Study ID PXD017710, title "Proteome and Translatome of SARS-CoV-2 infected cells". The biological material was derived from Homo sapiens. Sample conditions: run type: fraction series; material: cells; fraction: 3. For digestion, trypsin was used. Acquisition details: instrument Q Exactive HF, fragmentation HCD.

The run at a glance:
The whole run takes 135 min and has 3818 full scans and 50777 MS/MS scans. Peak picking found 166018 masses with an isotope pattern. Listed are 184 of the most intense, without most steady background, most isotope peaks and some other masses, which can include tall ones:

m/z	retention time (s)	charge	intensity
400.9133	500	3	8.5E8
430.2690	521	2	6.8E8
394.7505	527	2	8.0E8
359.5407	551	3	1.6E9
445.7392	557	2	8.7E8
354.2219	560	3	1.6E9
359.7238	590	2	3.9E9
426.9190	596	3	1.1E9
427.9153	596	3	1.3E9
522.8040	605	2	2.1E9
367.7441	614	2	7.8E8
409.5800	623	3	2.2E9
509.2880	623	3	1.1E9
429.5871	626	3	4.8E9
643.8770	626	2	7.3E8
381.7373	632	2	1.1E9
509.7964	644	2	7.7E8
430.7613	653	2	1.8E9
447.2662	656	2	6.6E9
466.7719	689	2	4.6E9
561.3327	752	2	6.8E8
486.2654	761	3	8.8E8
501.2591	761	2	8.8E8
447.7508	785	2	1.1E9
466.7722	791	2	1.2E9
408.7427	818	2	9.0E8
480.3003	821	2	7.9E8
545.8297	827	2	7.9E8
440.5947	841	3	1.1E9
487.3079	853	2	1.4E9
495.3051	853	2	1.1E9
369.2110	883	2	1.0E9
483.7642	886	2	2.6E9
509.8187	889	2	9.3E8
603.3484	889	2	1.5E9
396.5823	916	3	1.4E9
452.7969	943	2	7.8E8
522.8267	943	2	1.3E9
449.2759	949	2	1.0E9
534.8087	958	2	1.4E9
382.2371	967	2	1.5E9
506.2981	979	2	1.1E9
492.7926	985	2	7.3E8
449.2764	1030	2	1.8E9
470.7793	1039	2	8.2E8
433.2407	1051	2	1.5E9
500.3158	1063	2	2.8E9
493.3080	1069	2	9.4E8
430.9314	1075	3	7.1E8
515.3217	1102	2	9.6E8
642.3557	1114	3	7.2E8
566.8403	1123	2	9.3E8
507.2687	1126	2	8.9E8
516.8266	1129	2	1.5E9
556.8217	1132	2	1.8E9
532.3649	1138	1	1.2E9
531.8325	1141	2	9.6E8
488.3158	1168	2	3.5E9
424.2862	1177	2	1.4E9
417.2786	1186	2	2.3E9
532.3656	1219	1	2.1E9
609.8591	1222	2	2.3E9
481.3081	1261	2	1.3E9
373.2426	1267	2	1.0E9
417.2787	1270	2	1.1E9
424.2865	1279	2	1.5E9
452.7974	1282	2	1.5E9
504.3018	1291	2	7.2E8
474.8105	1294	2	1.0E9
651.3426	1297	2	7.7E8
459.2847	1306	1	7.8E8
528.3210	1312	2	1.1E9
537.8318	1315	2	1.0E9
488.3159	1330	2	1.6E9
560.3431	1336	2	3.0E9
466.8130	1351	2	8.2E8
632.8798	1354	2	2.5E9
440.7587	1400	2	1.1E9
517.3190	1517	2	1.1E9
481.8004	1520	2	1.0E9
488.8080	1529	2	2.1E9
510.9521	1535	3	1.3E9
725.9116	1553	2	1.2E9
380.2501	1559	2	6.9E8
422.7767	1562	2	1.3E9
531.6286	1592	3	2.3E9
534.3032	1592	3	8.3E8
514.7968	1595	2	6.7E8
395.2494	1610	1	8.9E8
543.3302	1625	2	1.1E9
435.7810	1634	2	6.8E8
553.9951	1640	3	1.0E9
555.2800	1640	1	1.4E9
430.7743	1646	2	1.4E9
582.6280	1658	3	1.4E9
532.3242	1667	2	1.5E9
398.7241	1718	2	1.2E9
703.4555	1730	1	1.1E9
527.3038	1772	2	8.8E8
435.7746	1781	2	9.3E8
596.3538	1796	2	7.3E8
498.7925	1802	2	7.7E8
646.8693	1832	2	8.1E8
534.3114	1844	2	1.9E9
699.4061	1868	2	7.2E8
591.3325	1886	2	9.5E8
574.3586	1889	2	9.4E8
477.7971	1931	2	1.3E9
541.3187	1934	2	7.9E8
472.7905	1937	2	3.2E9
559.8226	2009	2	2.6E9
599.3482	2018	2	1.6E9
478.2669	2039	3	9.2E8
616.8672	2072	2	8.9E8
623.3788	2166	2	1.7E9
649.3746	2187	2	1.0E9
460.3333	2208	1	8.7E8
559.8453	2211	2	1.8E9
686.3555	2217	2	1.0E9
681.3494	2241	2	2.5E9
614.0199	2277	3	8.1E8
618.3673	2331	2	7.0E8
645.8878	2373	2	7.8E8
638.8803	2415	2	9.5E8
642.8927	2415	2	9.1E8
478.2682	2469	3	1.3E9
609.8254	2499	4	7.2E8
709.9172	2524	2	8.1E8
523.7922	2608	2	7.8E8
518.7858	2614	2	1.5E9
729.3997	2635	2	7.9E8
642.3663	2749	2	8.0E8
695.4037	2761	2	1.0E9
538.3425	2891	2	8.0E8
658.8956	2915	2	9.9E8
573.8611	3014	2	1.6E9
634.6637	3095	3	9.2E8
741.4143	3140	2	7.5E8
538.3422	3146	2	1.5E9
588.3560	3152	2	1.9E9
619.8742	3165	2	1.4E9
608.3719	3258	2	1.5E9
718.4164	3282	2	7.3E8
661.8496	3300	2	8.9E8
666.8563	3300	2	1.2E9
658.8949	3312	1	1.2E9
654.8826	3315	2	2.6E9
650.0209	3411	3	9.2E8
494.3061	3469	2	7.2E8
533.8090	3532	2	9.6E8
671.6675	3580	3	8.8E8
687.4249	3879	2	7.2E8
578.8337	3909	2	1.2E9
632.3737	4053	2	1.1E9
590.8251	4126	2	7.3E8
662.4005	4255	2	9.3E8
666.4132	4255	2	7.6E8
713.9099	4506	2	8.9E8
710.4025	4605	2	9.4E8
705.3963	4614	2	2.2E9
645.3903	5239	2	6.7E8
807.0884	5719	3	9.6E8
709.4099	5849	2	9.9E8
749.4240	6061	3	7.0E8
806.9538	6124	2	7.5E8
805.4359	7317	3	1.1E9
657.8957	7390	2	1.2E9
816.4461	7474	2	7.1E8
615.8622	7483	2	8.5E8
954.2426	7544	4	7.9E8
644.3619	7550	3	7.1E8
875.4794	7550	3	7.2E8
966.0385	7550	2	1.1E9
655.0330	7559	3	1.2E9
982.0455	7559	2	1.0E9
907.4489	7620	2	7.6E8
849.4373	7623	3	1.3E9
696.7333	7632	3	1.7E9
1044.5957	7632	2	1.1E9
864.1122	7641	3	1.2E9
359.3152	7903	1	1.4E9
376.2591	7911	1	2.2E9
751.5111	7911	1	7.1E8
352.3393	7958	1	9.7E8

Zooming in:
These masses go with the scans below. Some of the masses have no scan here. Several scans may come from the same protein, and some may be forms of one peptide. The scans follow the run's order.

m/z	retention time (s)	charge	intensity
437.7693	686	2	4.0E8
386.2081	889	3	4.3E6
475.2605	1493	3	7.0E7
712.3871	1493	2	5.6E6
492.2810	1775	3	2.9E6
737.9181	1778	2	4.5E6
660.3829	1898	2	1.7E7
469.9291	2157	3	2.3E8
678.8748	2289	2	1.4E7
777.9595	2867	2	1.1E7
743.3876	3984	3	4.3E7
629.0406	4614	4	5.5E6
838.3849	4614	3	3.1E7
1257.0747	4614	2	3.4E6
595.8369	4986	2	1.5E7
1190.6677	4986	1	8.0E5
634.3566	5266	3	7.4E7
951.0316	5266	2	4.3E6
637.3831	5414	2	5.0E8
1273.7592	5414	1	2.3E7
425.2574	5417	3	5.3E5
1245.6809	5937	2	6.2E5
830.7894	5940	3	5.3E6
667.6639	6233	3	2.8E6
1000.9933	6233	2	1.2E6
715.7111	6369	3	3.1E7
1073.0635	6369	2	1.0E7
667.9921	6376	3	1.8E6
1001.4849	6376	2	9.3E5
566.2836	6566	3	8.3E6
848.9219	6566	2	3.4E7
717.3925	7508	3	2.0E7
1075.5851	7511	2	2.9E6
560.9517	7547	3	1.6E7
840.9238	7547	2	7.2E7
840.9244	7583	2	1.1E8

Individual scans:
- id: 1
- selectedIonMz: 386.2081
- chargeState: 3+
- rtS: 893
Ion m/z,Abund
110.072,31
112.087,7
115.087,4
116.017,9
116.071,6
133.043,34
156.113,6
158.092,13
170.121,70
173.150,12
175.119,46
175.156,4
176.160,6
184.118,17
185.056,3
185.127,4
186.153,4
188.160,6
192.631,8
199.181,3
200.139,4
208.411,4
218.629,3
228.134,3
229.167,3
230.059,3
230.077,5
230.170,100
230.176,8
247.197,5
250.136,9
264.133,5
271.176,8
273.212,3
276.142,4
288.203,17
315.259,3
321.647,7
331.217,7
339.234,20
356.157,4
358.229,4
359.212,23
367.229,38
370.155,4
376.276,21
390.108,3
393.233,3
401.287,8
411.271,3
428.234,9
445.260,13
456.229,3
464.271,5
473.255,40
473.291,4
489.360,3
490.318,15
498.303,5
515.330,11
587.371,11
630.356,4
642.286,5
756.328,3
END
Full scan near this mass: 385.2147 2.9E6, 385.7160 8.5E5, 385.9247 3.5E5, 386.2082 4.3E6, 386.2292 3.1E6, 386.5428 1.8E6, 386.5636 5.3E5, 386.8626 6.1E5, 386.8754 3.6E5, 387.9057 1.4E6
Marked peaks: 110.07: immonium H, 112.09: immonium R-17, 133.04: immonium C(cam), 158.09: y1-17, 175.12: y1, 184.12: b1^2, 192.63: y3-17^2, 230.17: cleaved tag, 264.13: b2^2, 271.18: y2-17, 288.20: y2, 321.65: b3^2, 339.23: a1, 367.23: b1, 370.16: b4-17^2, 390.11: int C(+57.02)DN, 401.29: y3, 498.30: y4-17, 515.33: y4, 630.36: y5, 642.29: b3, 756.33: b4
Best hit: (+229.16)-HC(+57.02)DNLLR (high)
Protein: Acylglycerol kinase, mitochondrial (AGK, Q53H12)

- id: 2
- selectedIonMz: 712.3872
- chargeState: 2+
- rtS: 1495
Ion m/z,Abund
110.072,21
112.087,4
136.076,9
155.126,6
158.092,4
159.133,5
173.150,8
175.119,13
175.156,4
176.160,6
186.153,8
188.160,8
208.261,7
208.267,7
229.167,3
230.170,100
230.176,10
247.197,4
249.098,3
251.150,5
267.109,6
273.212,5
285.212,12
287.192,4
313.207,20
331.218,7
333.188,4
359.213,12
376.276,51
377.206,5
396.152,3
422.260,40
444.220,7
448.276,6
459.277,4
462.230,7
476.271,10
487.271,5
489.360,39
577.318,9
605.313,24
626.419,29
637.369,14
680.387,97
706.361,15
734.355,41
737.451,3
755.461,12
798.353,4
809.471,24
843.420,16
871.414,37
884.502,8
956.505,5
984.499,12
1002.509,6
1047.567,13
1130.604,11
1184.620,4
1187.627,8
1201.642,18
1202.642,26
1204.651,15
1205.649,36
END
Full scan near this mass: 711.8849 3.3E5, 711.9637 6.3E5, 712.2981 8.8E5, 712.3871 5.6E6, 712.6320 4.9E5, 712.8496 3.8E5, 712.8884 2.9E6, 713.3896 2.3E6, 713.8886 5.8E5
Marked peaks: 110.07: immonium H, 136.08: immonium Y, 230.17: cleaved tag, 376.28: y1, 377.21: b1, 476.27: b2-64, 489.36: y2, 605.31: b3-64, 626.42: y3, 680.39: prec-64^2, 734.36: b4-64, 737.45: y4-18, 755.46: y4, 798.35: b4, 871.41: b5-64, 884.50: y5, 984.50: b6-64, 1047.57: y6
Best hit: (+229.16)-M(+15.99)YEEHLK(+229.16) (high)
Protein: Enhancer of rudimentary homolog (ERH, P84090)

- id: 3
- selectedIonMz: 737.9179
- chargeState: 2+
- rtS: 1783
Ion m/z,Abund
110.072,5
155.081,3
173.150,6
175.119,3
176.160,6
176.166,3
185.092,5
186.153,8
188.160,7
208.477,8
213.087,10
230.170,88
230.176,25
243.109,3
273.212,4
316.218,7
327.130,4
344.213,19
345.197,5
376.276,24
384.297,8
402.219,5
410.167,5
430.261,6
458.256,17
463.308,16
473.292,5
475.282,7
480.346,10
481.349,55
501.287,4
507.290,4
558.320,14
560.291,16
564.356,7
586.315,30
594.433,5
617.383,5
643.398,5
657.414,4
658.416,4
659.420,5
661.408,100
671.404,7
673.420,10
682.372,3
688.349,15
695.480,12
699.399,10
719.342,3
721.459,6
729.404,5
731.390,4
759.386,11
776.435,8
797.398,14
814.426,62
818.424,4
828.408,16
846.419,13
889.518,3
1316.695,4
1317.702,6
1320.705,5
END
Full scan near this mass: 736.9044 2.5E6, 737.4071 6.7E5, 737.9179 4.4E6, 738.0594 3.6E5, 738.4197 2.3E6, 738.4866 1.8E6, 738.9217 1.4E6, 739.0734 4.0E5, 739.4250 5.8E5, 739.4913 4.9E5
Marked peaks: 185.09: int DP-28, 213.09: int DP, 230.17: cleaved tag, 243.11: int NQ, 316.22: a1, 344.21: b1, 376.28: y1, 430.26: a2, 458.26: b2, 463.31: y2, 558.32: a3, 564.36: y3, 586.32: b3, 643.40: y4-18, 661.41: y4, 671.40: a4, 682.37: b4-17, 699.40: b4, 729.40: prec-17^2, 776.44: y5, 797.40: b5-17, 814.43: b5, 889.52: y6
Best hit: (+229.16)-NNQLDPTSK(+229.16) (high)
Protein: Acylglycerol kinase, mitochondrial (AGK, Q53H12)

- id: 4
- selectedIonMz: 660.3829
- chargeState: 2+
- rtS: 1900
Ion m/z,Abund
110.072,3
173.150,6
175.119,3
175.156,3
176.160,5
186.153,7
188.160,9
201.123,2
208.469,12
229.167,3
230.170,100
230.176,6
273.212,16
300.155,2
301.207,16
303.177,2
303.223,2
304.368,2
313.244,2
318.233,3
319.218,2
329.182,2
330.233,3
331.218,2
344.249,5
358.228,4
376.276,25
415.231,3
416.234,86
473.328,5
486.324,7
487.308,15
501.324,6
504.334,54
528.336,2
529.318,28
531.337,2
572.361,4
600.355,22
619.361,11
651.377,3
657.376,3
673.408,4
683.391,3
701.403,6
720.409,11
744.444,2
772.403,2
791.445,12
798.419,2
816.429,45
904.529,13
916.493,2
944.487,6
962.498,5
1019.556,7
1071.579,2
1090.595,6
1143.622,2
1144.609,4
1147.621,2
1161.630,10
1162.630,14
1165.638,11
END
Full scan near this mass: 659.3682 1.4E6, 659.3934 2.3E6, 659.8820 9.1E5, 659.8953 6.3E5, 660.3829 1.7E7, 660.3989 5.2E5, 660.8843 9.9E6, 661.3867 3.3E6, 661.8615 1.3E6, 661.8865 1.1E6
Marked peaks: 230.17: cleaved tag, 273.21: a1, 300.16: int DLA, 301.21: b1, 376.28: y1, 416.23: b2, 486.32: y2-18, 487.31: y2-17, 501.32: a3, 504.33: y2, 529.32: b3, 572.36: a4, 600.36: b4, 619.36: y3, 651.38: prec-18^2, 673.41: a5, 683.39: b5-18, 701.40: b5, 720.41: y4, 791.45: y5, 798.42: b6-18, 816.43: b6, 904.53: y6, 916.49: a7, 944.49: b7, 1019.56: y7
Best hit: (+229.16)-ADLATDQK(+229.16) (high)
Protein: Bystin (BYSL, Q13895)

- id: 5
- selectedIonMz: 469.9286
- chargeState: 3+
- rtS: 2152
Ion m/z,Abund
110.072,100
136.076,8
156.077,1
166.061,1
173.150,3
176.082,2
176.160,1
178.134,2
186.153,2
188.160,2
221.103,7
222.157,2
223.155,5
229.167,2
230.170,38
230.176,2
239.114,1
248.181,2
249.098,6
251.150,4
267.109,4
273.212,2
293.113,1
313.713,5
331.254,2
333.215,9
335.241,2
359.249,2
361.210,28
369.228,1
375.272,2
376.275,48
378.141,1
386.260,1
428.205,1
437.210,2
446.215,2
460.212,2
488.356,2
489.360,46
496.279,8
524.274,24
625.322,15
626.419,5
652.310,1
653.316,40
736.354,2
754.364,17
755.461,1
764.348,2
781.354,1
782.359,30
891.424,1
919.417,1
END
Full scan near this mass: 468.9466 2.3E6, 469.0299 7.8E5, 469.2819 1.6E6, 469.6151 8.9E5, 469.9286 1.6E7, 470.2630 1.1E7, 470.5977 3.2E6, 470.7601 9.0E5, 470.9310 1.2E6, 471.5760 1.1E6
Compared with scan 2, this peptide measures about 16.00 Da lighter. Shared peaks include scan 2's y1, y2, y3 and y4. Shifted by that mass: that scan's b1 to 361.21, b4 to 782.36.
Marked peaks: 110.07: immonium H, 136.08: immonium Y, 223.16: int HL-28, 230.17: cleaved tag, 239.11: int EH-28, 249.10: int EH-18, 251.15: int HL, 267.11: int EH, 293.11: int YE, 313.71: y3^2, 333.22: a1, 359.25: y1-17, 361.21: b1, 369.23: y4-18^2, 376.28: y1, 460.21: b5^2, 489.36: y2, 496.28: a2, 524.27: b2, 625.32: a3, 626.42: y3, 653.32: b3, 754.36: a4, 755.46: y4, 764.35: b4-18, 782.36: b4, 891.42: a5, 919.42: b5
Best hit: (+229.16)-MYEEHLK(+229.16) (high)
Protein: Enhancer of rudimentary homolog (ERH, P84090)

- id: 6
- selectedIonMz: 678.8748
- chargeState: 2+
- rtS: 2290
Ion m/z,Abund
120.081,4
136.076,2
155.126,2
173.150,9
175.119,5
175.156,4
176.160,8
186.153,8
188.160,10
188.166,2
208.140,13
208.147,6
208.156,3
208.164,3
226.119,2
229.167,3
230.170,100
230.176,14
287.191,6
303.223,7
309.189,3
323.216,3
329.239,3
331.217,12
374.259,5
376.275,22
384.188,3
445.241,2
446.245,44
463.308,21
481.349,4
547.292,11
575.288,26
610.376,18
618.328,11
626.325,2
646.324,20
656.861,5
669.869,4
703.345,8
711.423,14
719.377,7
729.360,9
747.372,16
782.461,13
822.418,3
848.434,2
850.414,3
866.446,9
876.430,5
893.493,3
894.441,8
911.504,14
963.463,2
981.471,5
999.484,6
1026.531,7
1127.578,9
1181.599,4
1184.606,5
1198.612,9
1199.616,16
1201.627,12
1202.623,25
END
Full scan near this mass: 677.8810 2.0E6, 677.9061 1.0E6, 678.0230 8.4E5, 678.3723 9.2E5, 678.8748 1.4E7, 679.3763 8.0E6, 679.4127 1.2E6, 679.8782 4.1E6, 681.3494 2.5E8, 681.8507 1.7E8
Marked peaks: 120.08: immonium F, 230.17: cleaved tag, 303.22: a1, 331.22: b1, 376.28: y1, 446.25: b2, 463.31: y2, 547.29: a3, 575.29: b3, 610.38: y3, 618.33: a4, 646.32: b4, 669.87: prec-18^2, 711.42: y4, 719.38: a5, 729.36: b5-18, 747.37: b5, 782.46: y5, 866.45: a6, 876.43: b6-18, 893.49: y6-18, 894.44: b6, 911.50: y6, 963.46: b7-18, 981.47: b7, 1026.53: y7
Best hit: (+229.16)-TDEATFSK(+229.16) (high)
Protein: Acylglycerol kinase, mitochondrial (AGK, Q53H12)

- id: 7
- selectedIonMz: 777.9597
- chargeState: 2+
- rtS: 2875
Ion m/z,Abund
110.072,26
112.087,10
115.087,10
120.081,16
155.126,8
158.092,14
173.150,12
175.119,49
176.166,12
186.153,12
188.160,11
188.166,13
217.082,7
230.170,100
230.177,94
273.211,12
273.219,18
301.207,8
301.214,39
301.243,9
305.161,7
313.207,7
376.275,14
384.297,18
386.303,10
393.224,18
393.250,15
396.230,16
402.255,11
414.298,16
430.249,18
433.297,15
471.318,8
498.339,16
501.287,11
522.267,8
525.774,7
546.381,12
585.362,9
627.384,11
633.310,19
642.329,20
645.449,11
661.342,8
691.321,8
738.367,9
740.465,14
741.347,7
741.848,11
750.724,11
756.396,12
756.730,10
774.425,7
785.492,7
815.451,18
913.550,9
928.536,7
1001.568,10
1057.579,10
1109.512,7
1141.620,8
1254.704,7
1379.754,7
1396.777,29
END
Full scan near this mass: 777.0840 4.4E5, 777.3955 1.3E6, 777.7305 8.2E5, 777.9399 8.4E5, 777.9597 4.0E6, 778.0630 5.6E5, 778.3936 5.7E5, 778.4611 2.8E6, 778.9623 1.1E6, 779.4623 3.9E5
Marked peaks: none made
Best hit: unknown

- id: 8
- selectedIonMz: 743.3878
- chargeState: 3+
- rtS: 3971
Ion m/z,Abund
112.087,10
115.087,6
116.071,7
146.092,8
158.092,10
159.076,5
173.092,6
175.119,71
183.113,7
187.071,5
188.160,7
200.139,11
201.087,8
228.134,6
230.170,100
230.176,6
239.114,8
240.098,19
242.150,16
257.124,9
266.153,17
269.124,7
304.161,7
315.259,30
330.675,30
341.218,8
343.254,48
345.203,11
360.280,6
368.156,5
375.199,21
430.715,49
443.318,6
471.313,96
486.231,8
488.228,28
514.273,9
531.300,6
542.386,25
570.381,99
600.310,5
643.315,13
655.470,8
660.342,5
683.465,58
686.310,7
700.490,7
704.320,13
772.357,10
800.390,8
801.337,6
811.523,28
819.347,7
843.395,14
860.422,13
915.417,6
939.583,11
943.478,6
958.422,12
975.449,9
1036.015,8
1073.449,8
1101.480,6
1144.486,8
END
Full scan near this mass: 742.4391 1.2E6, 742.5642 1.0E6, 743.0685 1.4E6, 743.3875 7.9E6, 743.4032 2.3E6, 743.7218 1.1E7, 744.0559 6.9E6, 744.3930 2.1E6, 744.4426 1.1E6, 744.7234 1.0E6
Marked peaks: 112.09: immonium R-17, 158.09: y1-17, 159.08: int AD-28, 173.09: int AE-28, 175.12: y1, 187.07: int AD, 200.14: int QV-28, 201.09: int AE, 228.13: int QV, 230.17: cleaved tag, 242.15: int LQ, 257.12: int QQ, 266.15: y4^2, 304.16: y2, 315.26: a1, 330.68: y5^2, 341.22: int QVL, 343.25: b1, 375.20: y3, 430.72: y7^2, 443.32: a2, 471.31: b2, 486.23: int AEER, 488.23: y8^2, 514.27: y4-17, 531.30: y4, 542.39: a3, 570.38: b3, 643.32: y5-17, 655.47: a4, 660.34: y5, 683.47: b4, 772.36: y6-17, 811.52: b5, 843.40: y7-17, 860.42: y7, 939.58: b6, 958.42: y8-17, 975.45: y8, 1073.45: y9-17, 1144.49: y10-17
Best hit: (+229.16)-IQVLQQQADDAEERAER (high)
Protein: Isoform 2 of Tropomyosin alpha-3 chain (TPM3, P06753-2) (or a close relative)

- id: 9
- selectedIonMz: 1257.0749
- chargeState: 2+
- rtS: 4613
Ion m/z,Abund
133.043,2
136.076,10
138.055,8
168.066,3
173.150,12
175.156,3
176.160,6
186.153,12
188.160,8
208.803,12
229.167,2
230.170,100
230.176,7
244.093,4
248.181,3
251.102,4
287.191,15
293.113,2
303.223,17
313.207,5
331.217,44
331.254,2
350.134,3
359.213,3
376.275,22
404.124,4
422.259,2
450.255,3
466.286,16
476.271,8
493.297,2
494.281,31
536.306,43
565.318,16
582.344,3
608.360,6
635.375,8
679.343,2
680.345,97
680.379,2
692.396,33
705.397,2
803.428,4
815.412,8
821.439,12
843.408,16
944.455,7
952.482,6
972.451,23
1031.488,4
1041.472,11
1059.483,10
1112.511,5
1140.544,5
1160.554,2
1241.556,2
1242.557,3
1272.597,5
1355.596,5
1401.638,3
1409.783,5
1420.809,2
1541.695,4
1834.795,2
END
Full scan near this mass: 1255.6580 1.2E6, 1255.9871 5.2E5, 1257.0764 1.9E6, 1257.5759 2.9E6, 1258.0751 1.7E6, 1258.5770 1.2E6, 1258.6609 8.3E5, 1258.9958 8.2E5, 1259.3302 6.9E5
Marked peaks: 133.04: immonium C(cam), 136.08: immonium Y, 230.17: cleaved tag, 244.09: int NE, 293.11: int YE, 303.22: a1, 331.22: b1, 350.13: int YAD, 376.28: y1, 404.12: int NEC(+57.02), 466.29: a2, 476.27: b2-18, 494.28: b2, 536.31: y2, 565.32: b3, 635.38: y3, 680.35: b4, 692.40: y4, 803.43: y5-18, 815.41: a5, 821.44: y5, 843.41: b5, 944.46: a6, 952.48: y6, 972.45: b6, 1031.49: a7, 1041.47: b7-18, 1059.48: b7, 1112.51: y7, 1140.54: b8-18, 1241.56: y8, 1242.56: y8 M+1, 1272.60: b9, 1355.60: y9, 1401.64: b10, 1541.70: y11
Best hit: (+229.16)-TYADYESVNEC(+57.02)MEGVC(+57.02)K(+229.16) (high)
Protein: Enhancer of rudimentary homolog (ERH, P84090)

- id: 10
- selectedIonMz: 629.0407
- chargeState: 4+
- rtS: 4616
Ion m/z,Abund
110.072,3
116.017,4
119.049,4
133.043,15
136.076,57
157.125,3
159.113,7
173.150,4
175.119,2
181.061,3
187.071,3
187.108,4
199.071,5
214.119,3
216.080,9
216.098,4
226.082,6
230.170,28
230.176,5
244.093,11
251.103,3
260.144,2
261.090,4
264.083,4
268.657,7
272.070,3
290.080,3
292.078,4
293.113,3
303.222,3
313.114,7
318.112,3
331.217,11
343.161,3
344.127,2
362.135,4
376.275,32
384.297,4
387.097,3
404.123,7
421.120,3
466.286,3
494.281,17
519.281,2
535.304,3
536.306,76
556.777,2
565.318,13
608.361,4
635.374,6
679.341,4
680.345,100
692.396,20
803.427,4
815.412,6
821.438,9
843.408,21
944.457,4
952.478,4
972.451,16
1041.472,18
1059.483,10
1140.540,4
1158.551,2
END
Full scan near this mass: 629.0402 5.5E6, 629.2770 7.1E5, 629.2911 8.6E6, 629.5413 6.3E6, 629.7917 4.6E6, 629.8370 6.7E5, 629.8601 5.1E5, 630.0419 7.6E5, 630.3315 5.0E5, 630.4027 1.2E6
Same neutral mass as scan 9, in a different charge state and at about the same time. Shared peaks include that scan's b6, b7, y1, y2, y3, y4, y5 and y6.
Marked peaks: 133.04: immonium C(cam), 136.08: immonium Y, 159.11: int SV-28, 187.07: int AD, 187.11: int SV, 214.12: int VN, 216.10: int NE-28, 226.08: int NE-18, 230.17: cleaved tag, 244.09: int NE, 260.14: y2-17^2, 261.09: int ME, 264.08: int C(+57.02)M-28, 268.66: y2^2, 272.07: int EC(+57.02)-18, 290.08: int EC(+57.02), 292.08: int C(+57.02)M, 293.11: int YE, 303.22: a1, 318.11: int MEG, 331.22: b1, 343.16: int VNE, 376.28: y1, 404.12: int NEC(+57.02), 421.12: int EC(+57.02)M, 466.29: a2, 494.28: b2, 519.28: y2-17, 536.31: y2, 565.32: b3, 635.37: y3, 680.35: b4, 692.40: y4, 803.43: y5-18, 815.41: a5, 821.44: y5, 843.41: b5, 944.46: a6, 952.48: y6, 972.45: b6, 1041.47: b7-18, 1059.48: b7, 1140.54: b8-18, 1158.55: b8
Best hit: (+229.16)-TYADYESVNEC(+57.02)MEGVC(+57.02)K(+229.16) (high)
Protein: Enhancer of rudimentary homolog (ERH, P84090)

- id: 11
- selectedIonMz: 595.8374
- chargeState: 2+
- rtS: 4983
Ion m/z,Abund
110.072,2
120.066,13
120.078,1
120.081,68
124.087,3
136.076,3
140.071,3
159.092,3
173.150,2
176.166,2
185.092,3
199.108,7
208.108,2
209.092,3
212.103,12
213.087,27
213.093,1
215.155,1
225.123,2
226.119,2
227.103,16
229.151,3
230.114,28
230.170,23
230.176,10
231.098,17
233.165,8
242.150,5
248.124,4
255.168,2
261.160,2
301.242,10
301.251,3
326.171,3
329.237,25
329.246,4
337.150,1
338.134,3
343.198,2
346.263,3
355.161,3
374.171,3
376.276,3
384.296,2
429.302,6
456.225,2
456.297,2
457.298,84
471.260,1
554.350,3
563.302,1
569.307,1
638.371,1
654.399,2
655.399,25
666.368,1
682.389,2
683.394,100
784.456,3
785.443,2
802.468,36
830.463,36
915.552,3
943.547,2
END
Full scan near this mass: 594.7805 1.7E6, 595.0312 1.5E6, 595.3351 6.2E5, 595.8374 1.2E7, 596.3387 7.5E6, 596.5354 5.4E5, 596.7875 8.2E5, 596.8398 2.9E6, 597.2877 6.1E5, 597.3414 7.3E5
Marked peaks: 120.07: y1, 120.08: immonium F, 199.11: int PE-28, 209.09: int PE-18, 226.12: int QP, 227.10: int PE, 230.11: y2-18, 230.17: cleaved tag, 231.10: y2-17, 233.17: int FL-28, 242.15: int LQ, 248.12: y2, 261.16: int FL, 301.24: a1, 329.24: b1, 337.15: int QPE-18, 343.20: y3-18, 355.16: int QPE, 374.17: int PEF, 429.30: a2, 457.30: b2, 554.35: b3, 655.40: a4, 666.37: b4-17, 683.39: b4, 802.47: a5, 830.46: b5, 915.55: a6, 943.55: b6
Best hit: (+229.16)-VQPEFLQT (high)
Protein: Exosome complex component CSL4 (EXOSC1, Q9Y3B2)

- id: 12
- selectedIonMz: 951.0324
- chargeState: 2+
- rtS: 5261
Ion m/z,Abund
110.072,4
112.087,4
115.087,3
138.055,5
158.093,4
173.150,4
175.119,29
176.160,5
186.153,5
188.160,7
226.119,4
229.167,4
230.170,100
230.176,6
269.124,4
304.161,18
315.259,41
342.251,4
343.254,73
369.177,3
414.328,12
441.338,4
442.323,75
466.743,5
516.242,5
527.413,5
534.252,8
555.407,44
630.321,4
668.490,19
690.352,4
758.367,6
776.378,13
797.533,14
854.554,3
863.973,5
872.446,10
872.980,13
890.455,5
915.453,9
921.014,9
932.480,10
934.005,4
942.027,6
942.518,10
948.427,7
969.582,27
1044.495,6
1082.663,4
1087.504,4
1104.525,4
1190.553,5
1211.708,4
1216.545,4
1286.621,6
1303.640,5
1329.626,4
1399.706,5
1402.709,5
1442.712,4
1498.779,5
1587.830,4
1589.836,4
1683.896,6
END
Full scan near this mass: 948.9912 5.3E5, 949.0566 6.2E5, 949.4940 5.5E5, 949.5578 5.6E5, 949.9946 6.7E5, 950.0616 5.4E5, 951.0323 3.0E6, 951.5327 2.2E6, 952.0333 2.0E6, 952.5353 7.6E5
Marked peaks: 112.09: immonium R-17, 158.09: y1-17, 175.12: y1, 230.17: cleaved tag, 304.16: y2, 315.26: a1, 343.25: b1, 414.33: a2, 442.32: b2, 466.74: y7^2, 516.24: y4-18, 527.41: a3, 534.25: y4, 555.41: b3, 668.49: b4, 690.35: y5, 797.53: b5, 854.55: b6, 863.97: b13^2, 915.45: y7-17, 932.48: y7, 942.03: prec-18^2, 942.52: prec-17^2, 969.58: b7, 1082.66: b8, 1087.50: y9-17, 1104.53: y9, 1211.71: b9, 1216.55: y10-17, 1329.63: y11-17, 1442.71: y12-17
Best hit: (+229.16)-LVIIEGDLERTEER (high)
Protein: Isoform 2 of Tropomyosin alpha-3 chain (TPM3, P06753-2) (or a close relative)

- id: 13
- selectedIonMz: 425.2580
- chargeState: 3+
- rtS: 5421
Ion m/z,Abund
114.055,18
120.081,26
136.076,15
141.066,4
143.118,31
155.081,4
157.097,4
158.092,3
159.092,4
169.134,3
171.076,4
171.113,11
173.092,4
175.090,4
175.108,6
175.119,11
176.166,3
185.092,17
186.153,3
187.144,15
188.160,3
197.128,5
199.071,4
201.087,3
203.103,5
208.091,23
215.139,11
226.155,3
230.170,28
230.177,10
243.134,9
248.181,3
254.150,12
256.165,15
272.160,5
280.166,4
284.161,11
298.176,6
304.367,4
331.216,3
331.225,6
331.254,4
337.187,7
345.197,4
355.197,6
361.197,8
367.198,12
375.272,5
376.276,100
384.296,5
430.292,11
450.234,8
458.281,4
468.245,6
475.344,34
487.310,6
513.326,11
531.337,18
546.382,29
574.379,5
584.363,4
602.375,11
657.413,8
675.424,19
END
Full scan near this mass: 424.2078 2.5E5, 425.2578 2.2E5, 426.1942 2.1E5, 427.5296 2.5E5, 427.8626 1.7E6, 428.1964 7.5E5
Marked peaks: 114.06: b1, 171.08: b2, 230.17: cleaved tag, 254.15: int GIT-18, 256.17: a3, 272.16: int GIT, 284.16: b3, 367.20: b4-18, 376.28: y1, 468.25: b5-18, 475.34: y2, 546.38: y3, 657.41: y4-18, 675.42: y4
Best hit: (+42.01)-AGITTIEAVK(+229.16) (high)
Protein: Isoform 2 of Tropomyosin alpha-3 chain (TPM3, P06753-2) (or a close relative)

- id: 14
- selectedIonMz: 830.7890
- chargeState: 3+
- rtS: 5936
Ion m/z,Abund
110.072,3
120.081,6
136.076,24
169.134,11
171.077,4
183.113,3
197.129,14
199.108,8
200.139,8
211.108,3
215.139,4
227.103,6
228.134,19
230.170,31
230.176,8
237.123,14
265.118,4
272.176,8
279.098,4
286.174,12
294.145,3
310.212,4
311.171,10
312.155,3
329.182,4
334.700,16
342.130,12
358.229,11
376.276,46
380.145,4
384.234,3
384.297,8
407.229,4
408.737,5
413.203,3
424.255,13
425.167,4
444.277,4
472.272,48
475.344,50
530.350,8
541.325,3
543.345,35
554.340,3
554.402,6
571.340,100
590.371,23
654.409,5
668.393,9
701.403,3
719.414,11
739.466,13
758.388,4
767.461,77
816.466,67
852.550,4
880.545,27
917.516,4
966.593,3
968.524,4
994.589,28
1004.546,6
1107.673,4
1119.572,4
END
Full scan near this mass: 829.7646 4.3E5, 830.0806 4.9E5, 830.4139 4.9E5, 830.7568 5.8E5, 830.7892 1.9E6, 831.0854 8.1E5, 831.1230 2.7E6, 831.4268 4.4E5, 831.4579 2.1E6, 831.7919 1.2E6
Marked peaks: 136.08: immonium Y, 169.13: int VP-28, 197.13: int VP, 199.11: int TP, 200.14: int IN-28, 215.14: int IT, 227.10: int PE, 228.13: int IN, 230.17: cleaved tag, 237.12: int TY-28, 265.12: int TY, 279.10: int YD, 310.21: int PVI, 311.17: int NVP, 329.18: int NIT, 342.13: int PED, 358.23: b1, 376.28: y1, 380.15: int TYD, 408.74: y5^2, 424.26: int PVIN, 444.28: a2, 472.27: b2, 475.34: y2, 543.35: a3, 571.34: b3, 590.37: y3, 668.39: b4, 701.40: y4-18, 719.41: y4, 739.47: a5, 767.46: b5, 816.47: y5, 852.55: a6, 880.55: b6, 917.52: y6, 966.59: a7, 994.59: b7, 1004.55: y7, 1107.67: b8, 1119.57: y8
Best hit: (+229.16)-QNVPVINITYDSTPEDVK(+229.16) (high)
Protein: Epidermal growth factor receptor kinase substrate 8 (EPS8, Q12929)

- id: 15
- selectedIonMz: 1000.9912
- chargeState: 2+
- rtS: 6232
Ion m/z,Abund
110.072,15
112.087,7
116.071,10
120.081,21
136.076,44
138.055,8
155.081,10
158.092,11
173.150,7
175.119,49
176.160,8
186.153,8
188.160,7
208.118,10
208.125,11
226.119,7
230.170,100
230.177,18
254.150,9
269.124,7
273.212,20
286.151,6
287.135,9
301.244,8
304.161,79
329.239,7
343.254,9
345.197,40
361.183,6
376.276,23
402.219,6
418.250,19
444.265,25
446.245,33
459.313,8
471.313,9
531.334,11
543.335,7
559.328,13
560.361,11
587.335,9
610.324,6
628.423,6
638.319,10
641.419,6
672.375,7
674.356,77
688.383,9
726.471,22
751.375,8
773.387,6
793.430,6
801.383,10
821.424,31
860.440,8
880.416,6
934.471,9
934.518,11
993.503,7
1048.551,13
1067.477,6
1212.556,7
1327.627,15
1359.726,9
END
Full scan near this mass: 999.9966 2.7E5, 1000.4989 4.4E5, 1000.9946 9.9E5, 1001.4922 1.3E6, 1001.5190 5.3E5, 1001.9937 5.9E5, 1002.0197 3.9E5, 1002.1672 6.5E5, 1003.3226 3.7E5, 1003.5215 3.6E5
Marked peaks: 112.09: immonium R-17, 120.08: immonium F, 136.08: immonium Y, 158.09: y1-17, 175.12: y1, 230.17: cleaved tag, 286.15: y2-18, 287.14: y2-17, 304.16: y2, 345.20: b1, 418.25: a2, 446.25: b2, 531.33: a3, 559.33: b3, 674.36: b4, 793.43: a5, 821.42: b5, 1048.55: b7, 1067.48: y9, 1327.63: y11
Best hit: (+229.16)-DTIDFLNYTVNGDER (high)
Protein: Epidermal growth factor receptor kinase substrate 8 (EPS8, Q12929)

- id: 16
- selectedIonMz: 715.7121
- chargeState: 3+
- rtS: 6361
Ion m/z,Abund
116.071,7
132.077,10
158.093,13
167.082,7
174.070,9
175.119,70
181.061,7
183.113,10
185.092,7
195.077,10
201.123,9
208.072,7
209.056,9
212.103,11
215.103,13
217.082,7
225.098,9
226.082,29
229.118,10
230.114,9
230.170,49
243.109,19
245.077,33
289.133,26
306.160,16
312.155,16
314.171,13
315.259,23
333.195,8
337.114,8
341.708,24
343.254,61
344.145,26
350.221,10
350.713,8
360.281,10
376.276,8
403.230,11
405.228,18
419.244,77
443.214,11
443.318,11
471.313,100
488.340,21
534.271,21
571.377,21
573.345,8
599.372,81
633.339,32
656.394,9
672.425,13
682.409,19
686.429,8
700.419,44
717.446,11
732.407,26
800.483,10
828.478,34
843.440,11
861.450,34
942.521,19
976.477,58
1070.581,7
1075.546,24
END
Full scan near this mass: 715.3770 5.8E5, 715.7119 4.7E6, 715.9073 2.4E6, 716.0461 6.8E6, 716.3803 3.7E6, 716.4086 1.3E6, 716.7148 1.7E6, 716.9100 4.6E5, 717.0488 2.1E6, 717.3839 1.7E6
Marked peaks: 158.09: y1-17, 175.12: y1, 201.12: int EV-28, 212.10: int QT-18, 215.10: int VD, 217.08: int DE-28, 229.12: int EV, 230.11: int QT, 230.17: cleaved tag, 243.11: int QN, 245.08: int DE, 289.13: y2-17, 306.16: y2, 314.17: int VVD, 315.26: a1, 343.25: b1, 344.15: int VDE, 419.24: y3, 443.21: int VDEV, 443.32: a2, 471.31: b2, 534.27: y4, 571.38: a3, 599.37: b3, 633.34: y5, 672.43: a4, 682.41: b4-18, 700.42: b4, 732.41: y6, 800.48: a5, 828.48: b5, 843.44: y7-18, 861.45: y7, 942.52: b6, 976.48: y8, 1070.58: b7, 1075.55: y9
Best hit: (+229.16)-LQQTQNQVDEVVDIMR (high)
Protein: Vesicle-associated membrane protein 3 (VAMP3, Q15836)

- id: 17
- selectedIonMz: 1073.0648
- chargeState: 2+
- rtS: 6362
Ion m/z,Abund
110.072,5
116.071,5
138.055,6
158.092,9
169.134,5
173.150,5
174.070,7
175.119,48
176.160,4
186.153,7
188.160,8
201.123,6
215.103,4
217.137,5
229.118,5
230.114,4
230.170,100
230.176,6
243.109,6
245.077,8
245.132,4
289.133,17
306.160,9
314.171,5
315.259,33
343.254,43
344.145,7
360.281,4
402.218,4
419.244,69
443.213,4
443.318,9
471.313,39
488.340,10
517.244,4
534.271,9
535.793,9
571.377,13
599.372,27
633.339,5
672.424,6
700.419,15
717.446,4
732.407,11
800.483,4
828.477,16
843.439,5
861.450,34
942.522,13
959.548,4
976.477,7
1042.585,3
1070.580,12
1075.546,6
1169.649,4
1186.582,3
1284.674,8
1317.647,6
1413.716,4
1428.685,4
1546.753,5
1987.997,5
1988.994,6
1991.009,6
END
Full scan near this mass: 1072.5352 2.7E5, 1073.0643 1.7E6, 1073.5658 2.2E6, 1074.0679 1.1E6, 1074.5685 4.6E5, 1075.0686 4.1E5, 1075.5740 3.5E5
Same neutral mass as scan 16, in a different charge state and at about the same time. Shared peaks include scan 16's y2, y3, y4, y5, y6, y7, y8 and y9.
Marked peaks: 158.09: y1-17, 175.12: y1, 201.12: int EV-28, 215.10: int VD, 217.14: int IM-28, 229.12: int EV, 230.11: int QT, 230.17: cleaved tag, 243.11: int QN, 245.08: int DE, 245.13: int IM, 289.13: y2-17, 306.16: y2, 314.17: int VVD, 315.26: a1, 343.25: b1, 344.15: int VDE, 402.22: y3-17, 419.24: y3, 443.21: int VDEV, 443.32: a2, 471.31: b2, 517.24: y4-17, 534.27: y4, 571.38: a3, 599.37: b3, 633.34: y5, 672.42: a4, 700.42: b4, 732.41: y6, 800.48: a5, 828.48: b5, 843.44: y7-18, 861.45: y7, 942.52: b6, 976.48: y8, 1042.59: a7, 1070.58: b7, 1075.55: y9, 1169.65: b8, 1186.58: y10-17, 1284.67: b9, 1317.65: y11, 1413.72: b10, 1428.69: y12-17, 1546.75: y13
Best hit: (+229.16)-LQQTQNQVDEVVDIMR (high)
Protein: Vesicle-associated membrane protein 3 (VAMP3, Q15836)

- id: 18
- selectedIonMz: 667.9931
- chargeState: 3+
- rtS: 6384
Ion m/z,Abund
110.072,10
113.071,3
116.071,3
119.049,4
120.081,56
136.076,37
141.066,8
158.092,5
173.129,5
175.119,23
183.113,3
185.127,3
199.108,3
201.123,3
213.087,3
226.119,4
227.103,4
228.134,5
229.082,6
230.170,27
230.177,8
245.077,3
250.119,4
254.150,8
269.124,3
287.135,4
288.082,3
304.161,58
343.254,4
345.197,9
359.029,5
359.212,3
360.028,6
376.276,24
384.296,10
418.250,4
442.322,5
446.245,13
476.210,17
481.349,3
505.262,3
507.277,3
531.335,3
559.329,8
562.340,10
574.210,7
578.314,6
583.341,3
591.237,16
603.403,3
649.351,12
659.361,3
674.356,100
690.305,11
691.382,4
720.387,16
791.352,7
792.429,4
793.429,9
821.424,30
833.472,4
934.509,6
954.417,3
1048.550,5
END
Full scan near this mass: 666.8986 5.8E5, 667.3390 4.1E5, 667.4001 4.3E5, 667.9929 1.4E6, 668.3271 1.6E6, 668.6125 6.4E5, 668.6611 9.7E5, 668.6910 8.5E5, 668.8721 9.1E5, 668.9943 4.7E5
Compared with scan 15, the neutral mass is about 0.99 Da heavier. Recurring here: that scan's b1, b2, b3, b4, b5, b7, y1 and y2.
Marked peaks: 120.08: immonium F, 136.08: immonium Y, 158.09: y1-17, 173.13: int TV-28, 175.12: y1, 183.11: int TV-18, 201.12: int TV, 228.13: int LN, 230.17: cleaved tag, 245.08: int DE, 287.14: y2-17, 288.08: int N(+0.98)GD, 304.16: y2, 345.20: b1, 418.25: a2, 446.25: b2, 476.21: y4, 531.34: a3, 559.33: b3, 574.21: y5-17, 591.24: y5, 674.36: b4, 690.31: y6, 791.35: y7, 793.43: a5, 821.42: b5, 934.51: b6, 954.42: y8, 1048.55: b7
Best hit: (+229.16)-DTIDFLNYTVN(+0.98)GDER (high)
Protein: Epidermal growth factor receptor kinase substrate 8 (EPS8, Q12929)

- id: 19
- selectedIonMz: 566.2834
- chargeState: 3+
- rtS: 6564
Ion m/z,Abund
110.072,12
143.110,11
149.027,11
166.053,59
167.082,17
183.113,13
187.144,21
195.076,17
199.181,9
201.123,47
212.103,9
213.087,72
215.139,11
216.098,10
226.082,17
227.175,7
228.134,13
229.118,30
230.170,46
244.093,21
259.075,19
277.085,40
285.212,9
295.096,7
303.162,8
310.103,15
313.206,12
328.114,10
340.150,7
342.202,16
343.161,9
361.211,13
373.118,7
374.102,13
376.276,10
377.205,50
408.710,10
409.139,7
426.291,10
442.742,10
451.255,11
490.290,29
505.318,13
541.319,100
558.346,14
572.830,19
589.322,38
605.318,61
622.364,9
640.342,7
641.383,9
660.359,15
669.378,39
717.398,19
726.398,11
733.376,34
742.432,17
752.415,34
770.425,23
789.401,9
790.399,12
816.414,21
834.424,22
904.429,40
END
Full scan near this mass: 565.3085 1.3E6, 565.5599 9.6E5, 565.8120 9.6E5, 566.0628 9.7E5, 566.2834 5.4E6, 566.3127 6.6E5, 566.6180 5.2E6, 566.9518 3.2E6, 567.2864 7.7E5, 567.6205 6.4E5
Marked peaks: 166.05: y1, 230.17: cleaved tag, 277.09: y2-18, 295.10: y2, 342.20: int LLD, 343.16: int DLN, 377.21: b1, 409.14: y3, 426.29: b2-64, 490.29: b2, 541.32: b3-64, 605.32: b3, 669.38: b4-64, 733.38: b4, 770.43: b5-64, 816.41: b5-18, 834.42: b5
Best hit: (+229.16)-M(+15.99)LDQTLLDLNEM(+15.99) (high)
Protein: Isoform 2 of Tropomyosin alpha-3 chain (TPM3, P06753-2)

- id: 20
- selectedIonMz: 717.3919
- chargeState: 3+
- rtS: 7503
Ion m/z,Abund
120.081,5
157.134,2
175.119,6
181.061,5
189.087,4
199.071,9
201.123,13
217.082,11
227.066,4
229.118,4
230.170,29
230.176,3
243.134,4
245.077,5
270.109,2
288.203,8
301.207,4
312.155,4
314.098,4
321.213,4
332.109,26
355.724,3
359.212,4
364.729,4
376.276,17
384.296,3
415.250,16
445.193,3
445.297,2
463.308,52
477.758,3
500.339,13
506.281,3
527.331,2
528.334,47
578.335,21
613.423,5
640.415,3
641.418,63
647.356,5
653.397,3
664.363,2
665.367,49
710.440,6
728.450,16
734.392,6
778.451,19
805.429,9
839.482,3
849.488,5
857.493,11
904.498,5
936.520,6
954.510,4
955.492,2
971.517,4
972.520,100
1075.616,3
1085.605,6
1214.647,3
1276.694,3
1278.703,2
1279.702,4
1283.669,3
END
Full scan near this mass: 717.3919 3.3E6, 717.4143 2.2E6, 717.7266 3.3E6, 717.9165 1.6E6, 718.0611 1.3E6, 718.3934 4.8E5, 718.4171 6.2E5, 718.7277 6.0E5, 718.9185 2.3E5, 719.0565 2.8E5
Marked peaks: 189.09: int SE-28, 199.07: int SE-18, 201.12: int IS, 217.08: int SE, 227.07: int ED-18, 229.12: int DI, 230.17: cleaved tag, 243.13: int IE, 245.08: int ED, 301.21: b1, 314.10: int SED-18, 332.11: int SED, 376.28: y1, 415.25: b2, 445.19: int ISED, 445.30: y2-18, 463.31: y2, 500.34: a3, 528.33: b3, 578.34: y3, 613.42: a4, 641.42: b4, 647.36: y4-18, 665.37: y4, 710.44: b5-18, 728.45: b5, 778.45: y5, 839.48: b6-18, 849.49: y6, 857.49: b6, 936.52: y7, 954.51: b7-18, 955.49: b7-17, 972.52: b7, 1085.61: b8, 1214.65: b9, 1283.67: b10-18
Best hit: (+229.16)-ANLISEDIESAISDSK(+229.16) (high)
Protein: Epidermal growth factor receptor kinase substrate 8 (EPS8, Q12929)
Likely co-fragmented peptide: (+229.16)-EFVEAVLELR/2 at m/z 717.41, with 175.12: y1, 288.20: y2, 506.28: b2, 734.39: b4, 805.43: b5, 904.50: b6, 1075.62: y9

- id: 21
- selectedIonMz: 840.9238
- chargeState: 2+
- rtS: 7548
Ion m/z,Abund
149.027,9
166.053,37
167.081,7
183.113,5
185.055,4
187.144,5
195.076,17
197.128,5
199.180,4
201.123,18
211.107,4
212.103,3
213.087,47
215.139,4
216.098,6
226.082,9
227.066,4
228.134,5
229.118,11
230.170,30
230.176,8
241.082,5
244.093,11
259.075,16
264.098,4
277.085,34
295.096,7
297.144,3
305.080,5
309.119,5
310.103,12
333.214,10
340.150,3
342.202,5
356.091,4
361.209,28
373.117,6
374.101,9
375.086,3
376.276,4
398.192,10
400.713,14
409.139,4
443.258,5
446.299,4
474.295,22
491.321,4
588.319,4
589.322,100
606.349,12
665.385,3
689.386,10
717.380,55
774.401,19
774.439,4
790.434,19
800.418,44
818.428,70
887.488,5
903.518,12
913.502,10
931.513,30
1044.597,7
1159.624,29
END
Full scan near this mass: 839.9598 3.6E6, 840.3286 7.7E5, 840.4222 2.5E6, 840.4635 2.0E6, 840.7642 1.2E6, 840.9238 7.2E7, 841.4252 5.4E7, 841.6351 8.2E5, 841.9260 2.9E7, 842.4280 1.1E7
Against scan 19, this peptide measures about 16.00 Da lighter. The peaks in common include that scan's y1, y2 and y3. Shifted by that mass: that scan's b1 to 361.21, b2 to 474.30, b3 to 589.32, b4 to 717.38, b5 to 818.43.
Marked peaks: 166.05: y1, 187.14: int TL-28, 197.13: int TL-18, 201.12: int LD-28, 215.14: int TL, 216.10: int DQ-28, 228.13: int LN, 229.12: int LD, 230.17: cleaved tag, 244.09: int DQ, 277.09: y2-18, 295.10: y2, 333.21: a1, 342.20: int LLD, 361.21: b1, 409.14: y3, 446.30: a2, 474.30: b2, 589.32: b3, 689.39: a4, 717.38: b4, 790.43: a5, 800.42: b5-18, 818.43: b5, 903.52: a6, 913.50: b6-18, 931.51: b6, 1044.60: b7, 1159.62: b8
Best hit: (+229.16)-MLDQTLLDLNEM(+15.99) (high)
Protein: Isoform 2 of Tropomyosin alpha-3 chain (TPM3, P06753-2)

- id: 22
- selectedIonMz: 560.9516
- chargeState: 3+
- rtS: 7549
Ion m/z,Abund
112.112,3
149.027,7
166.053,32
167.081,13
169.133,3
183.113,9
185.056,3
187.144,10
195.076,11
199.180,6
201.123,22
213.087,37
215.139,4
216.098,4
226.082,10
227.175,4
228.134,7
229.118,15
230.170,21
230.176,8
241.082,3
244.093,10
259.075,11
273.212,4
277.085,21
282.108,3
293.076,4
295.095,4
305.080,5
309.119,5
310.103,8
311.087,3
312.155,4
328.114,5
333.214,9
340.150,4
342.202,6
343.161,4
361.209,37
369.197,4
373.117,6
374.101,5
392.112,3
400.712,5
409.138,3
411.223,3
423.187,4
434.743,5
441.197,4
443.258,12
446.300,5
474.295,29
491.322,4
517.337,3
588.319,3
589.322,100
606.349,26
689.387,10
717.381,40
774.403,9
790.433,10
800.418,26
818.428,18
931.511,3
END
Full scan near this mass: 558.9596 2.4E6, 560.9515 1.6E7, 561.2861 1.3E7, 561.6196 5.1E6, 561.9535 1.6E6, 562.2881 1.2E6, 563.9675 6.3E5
Same neutral mass as scan 21, in a different charge state and at about the same time. Shared peaks include scan 21's b2, b3, b4, b5, b6, y1, y2 and y3.
Marked peaks: 166.05: y1, 187.14: int TL-28, 199.18: int LL-28, 201.12: int LD-28, 215.14: int TL, 216.10: int DQ-28, 227.18: int LL, 228.13: int LN, 229.12: int LD, 230.17: cleaved tag, 244.09: int DQ, 277.09: y2-18, 295.10: y2, 333.21: a1, 342.20: int LLD, 343.16: int DLN, 361.21: b1, 392.11: y3-17, 409.14: y3, 446.30: a2, 474.30: b2, 589.32: b3, 689.39: a4, 717.38: b4, 790.43: a5, 800.42: b5-18, 818.43: b5, 931.51: b6
Best hit: (+229.16)-MLDQTLLDLNEM(+15.99) (high)
Protein: Isoform 2 of Tropomyosin alpha-3 chain (TPM3, P06753-2)

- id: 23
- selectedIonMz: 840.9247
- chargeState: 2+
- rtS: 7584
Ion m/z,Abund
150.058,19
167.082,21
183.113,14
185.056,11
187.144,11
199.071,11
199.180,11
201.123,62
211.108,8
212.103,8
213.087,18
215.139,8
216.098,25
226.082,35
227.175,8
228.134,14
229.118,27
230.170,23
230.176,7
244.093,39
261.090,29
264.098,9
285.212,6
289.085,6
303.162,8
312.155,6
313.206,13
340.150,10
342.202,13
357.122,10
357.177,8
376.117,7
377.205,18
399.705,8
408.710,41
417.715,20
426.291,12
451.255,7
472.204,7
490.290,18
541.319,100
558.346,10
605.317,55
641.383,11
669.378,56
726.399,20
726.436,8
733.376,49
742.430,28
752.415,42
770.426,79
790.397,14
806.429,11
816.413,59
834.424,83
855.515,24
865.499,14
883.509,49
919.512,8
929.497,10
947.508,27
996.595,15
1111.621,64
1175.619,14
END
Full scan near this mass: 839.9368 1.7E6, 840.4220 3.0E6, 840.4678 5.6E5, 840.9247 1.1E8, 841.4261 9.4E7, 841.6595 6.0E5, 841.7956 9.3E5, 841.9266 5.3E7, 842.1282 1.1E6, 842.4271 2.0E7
Compared with scan 19, the neutral mass is about 15.99 Da lighter. Recurring here: that scan's b1, b2, b3, b4 and b5. Shifted by that mass: scan 19's y1 to 150.06.
Marked peaks: 150.06: y1, 230.17: cleaved tag, 261.09: y2-18, 342.20: int LLD, 357.18: int LDQ, 376.12: y3-17, 377.21: b1, 426.29: b2-64, 472.20: int DLNE, 490.29: b2, 541.32: b3-64, 605.32: b3, 669.38: b4-64, 733.38: b4, 770.43: b5-64, 806.43: a5, 816.41: b5-18, 834.42: b5, 883.51: b6-64, 919.51: a6, 929.50: b6-18, 947.51: b6, 996.60: b7-64, 1111.62: b8-64, 1175.62: b8
Best hit: (+229.16)-M(+15.99)LDQTLLDLNEM (high)
Protein: Isoform 2 of Tropomyosin alpha-3 chain (TPM3, P06753-2)

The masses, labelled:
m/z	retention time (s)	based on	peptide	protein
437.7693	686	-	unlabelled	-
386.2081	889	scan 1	(+229.16)-HC(+57.02)DNLLR	AGK
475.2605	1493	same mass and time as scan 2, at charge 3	(+229.16)-M(+15.99)YEEHLK(+229.16)	ERH
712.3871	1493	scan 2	(+229.16)-M(+15.99)YEEHLK(+229.16)	ERH
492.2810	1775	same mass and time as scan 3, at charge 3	(+229.16)-NNQLDPTSK(+229.16)	AGK
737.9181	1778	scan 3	(+229.16)-NNQLDPTSK(+229.16)	AGK
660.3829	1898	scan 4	(+229.16)-ADLATDQK(+229.16)	BYSL
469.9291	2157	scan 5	(+229.16)-MYEEHLK(+229.16)	ERH
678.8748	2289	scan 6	(+229.16)-TDEATFSK(+229.16)	AGK
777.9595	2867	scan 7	unlabelled	-
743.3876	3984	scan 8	(+229.16)-IQVLQQQADDAEERAER	TPM3 (or a close relative)
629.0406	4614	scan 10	(+229.16)-TYADYESVNEC(+57.02)MEGVC(+57.02)K(+229.16)	ERH
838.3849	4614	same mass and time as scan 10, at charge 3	(+229.16)-TYADYESVNEC(+57.02)MEGVC(+57.02)K(+229.16)	ERH
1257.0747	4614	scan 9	(+229.16)-TYADYESVNEC(+57.02)MEGVC(+57.02)K(+229.16)	ERH
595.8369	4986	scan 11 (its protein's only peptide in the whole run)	(+229.16)-VQPEFLQT	EXOSC1 (rests on one peptide)
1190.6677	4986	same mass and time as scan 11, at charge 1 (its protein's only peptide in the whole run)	(+229.16)-VQPEFLQT	EXOSC1 (rests on one peptide)
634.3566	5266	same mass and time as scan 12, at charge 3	(+229.16)-LVIIEGDLERTEER	TPM3 (or a close relative)
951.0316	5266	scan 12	(+229.16)-LVIIEGDLERTEER	TPM3 (or a close relative)
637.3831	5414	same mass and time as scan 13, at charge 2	(+42.01)-AGITTIEAVK(+229.16)	TPM3 (or a close relative)
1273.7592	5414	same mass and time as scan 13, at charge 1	(+42.01)-AGITTIEAVK(+229.16)	TPM3 (or a close relative)
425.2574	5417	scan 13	(+42.01)-AGITTIEAVK(+229.16)	TPM3 (or a close relative)
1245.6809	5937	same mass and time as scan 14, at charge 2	(+229.16)-QNVPVINITYDSTPEDVK(+229.16)	EPS8
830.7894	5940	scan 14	(+229.16)-QNVPVINITYDSTPEDVK(+229.16)	EPS8
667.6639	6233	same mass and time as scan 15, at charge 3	(+229.16)-DTIDFLNYTVNGDER	EPS8
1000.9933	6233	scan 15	(+229.16)-DTIDFLNYTVNGDER	EPS8
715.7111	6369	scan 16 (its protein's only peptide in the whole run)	(+229.16)-LQQTQNQVDEVVDIMR	VAMP3 (rests on one peptide)
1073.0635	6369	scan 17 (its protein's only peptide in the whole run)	(+229.16)-LQQTQNQVDEVVDIMR	VAMP3 (rests on one peptide)
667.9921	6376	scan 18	(+229.16)-DTIDFLNYTVN(+0.98)GDER	EPS8
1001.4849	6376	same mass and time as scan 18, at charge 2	(+229.16)-DTIDFLNYTVN(+0.98)GDER	EPS8
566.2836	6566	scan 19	(+229.16)-M(+15.99)LDQTLLDLNEM(+15.99)	TPM3
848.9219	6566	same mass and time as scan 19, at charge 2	(+229.16)-M(+15.99)LDQTLLDLNEM(+15.99)	TPM3
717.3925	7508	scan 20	(+229.16)-ANLISEDIESAISDSK(+229.16)	EPS8
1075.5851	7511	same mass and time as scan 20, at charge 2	(+229.16)-ANLISEDIESAISDSK(+229.16)	EPS8
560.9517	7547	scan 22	(+229.16)-MLDQTLLDLNEM(+15.99)	TPM3
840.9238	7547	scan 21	(+229.16)-MLDQTLLDLNEM(+15.99)	TPM3
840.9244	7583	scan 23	(+229.16)-M(+15.99)LDQTLLDLNEM	TPM3

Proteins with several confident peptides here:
- Scans 1, 3 and 6: 3 peptides of Acylglycerol kinase, mitochondrial (AGK, Q53H12). These scans cover residues 33-39, 139-146 and 319-327 of its 422 residues.
- Scans 2, 5, 9 and 10: 2 peptides of Enhancer of rudimentary homolog (ERH, P84090). These scans cover residues 18-41 of its 104 residues.
- Scans 8, 12, 13, 19, 21, 22 and 23: 4 peptides of Isoform 2 of Tropomyosin alpha-3 chain (TPM3, P06753-2). These scans cover residues 2-11, 14-30, 133-146 and 237-248 of its 248 residues. 3 of the peptides could also come from a close relative.
- Scans 14, 15, 18 and 20: 3 peptides of Epidermal growth factor receptor kinase substrate 8 (EPS8, Q12929). These scans cover residues 173-188, 389-403 and 714-731 of its 822 residues.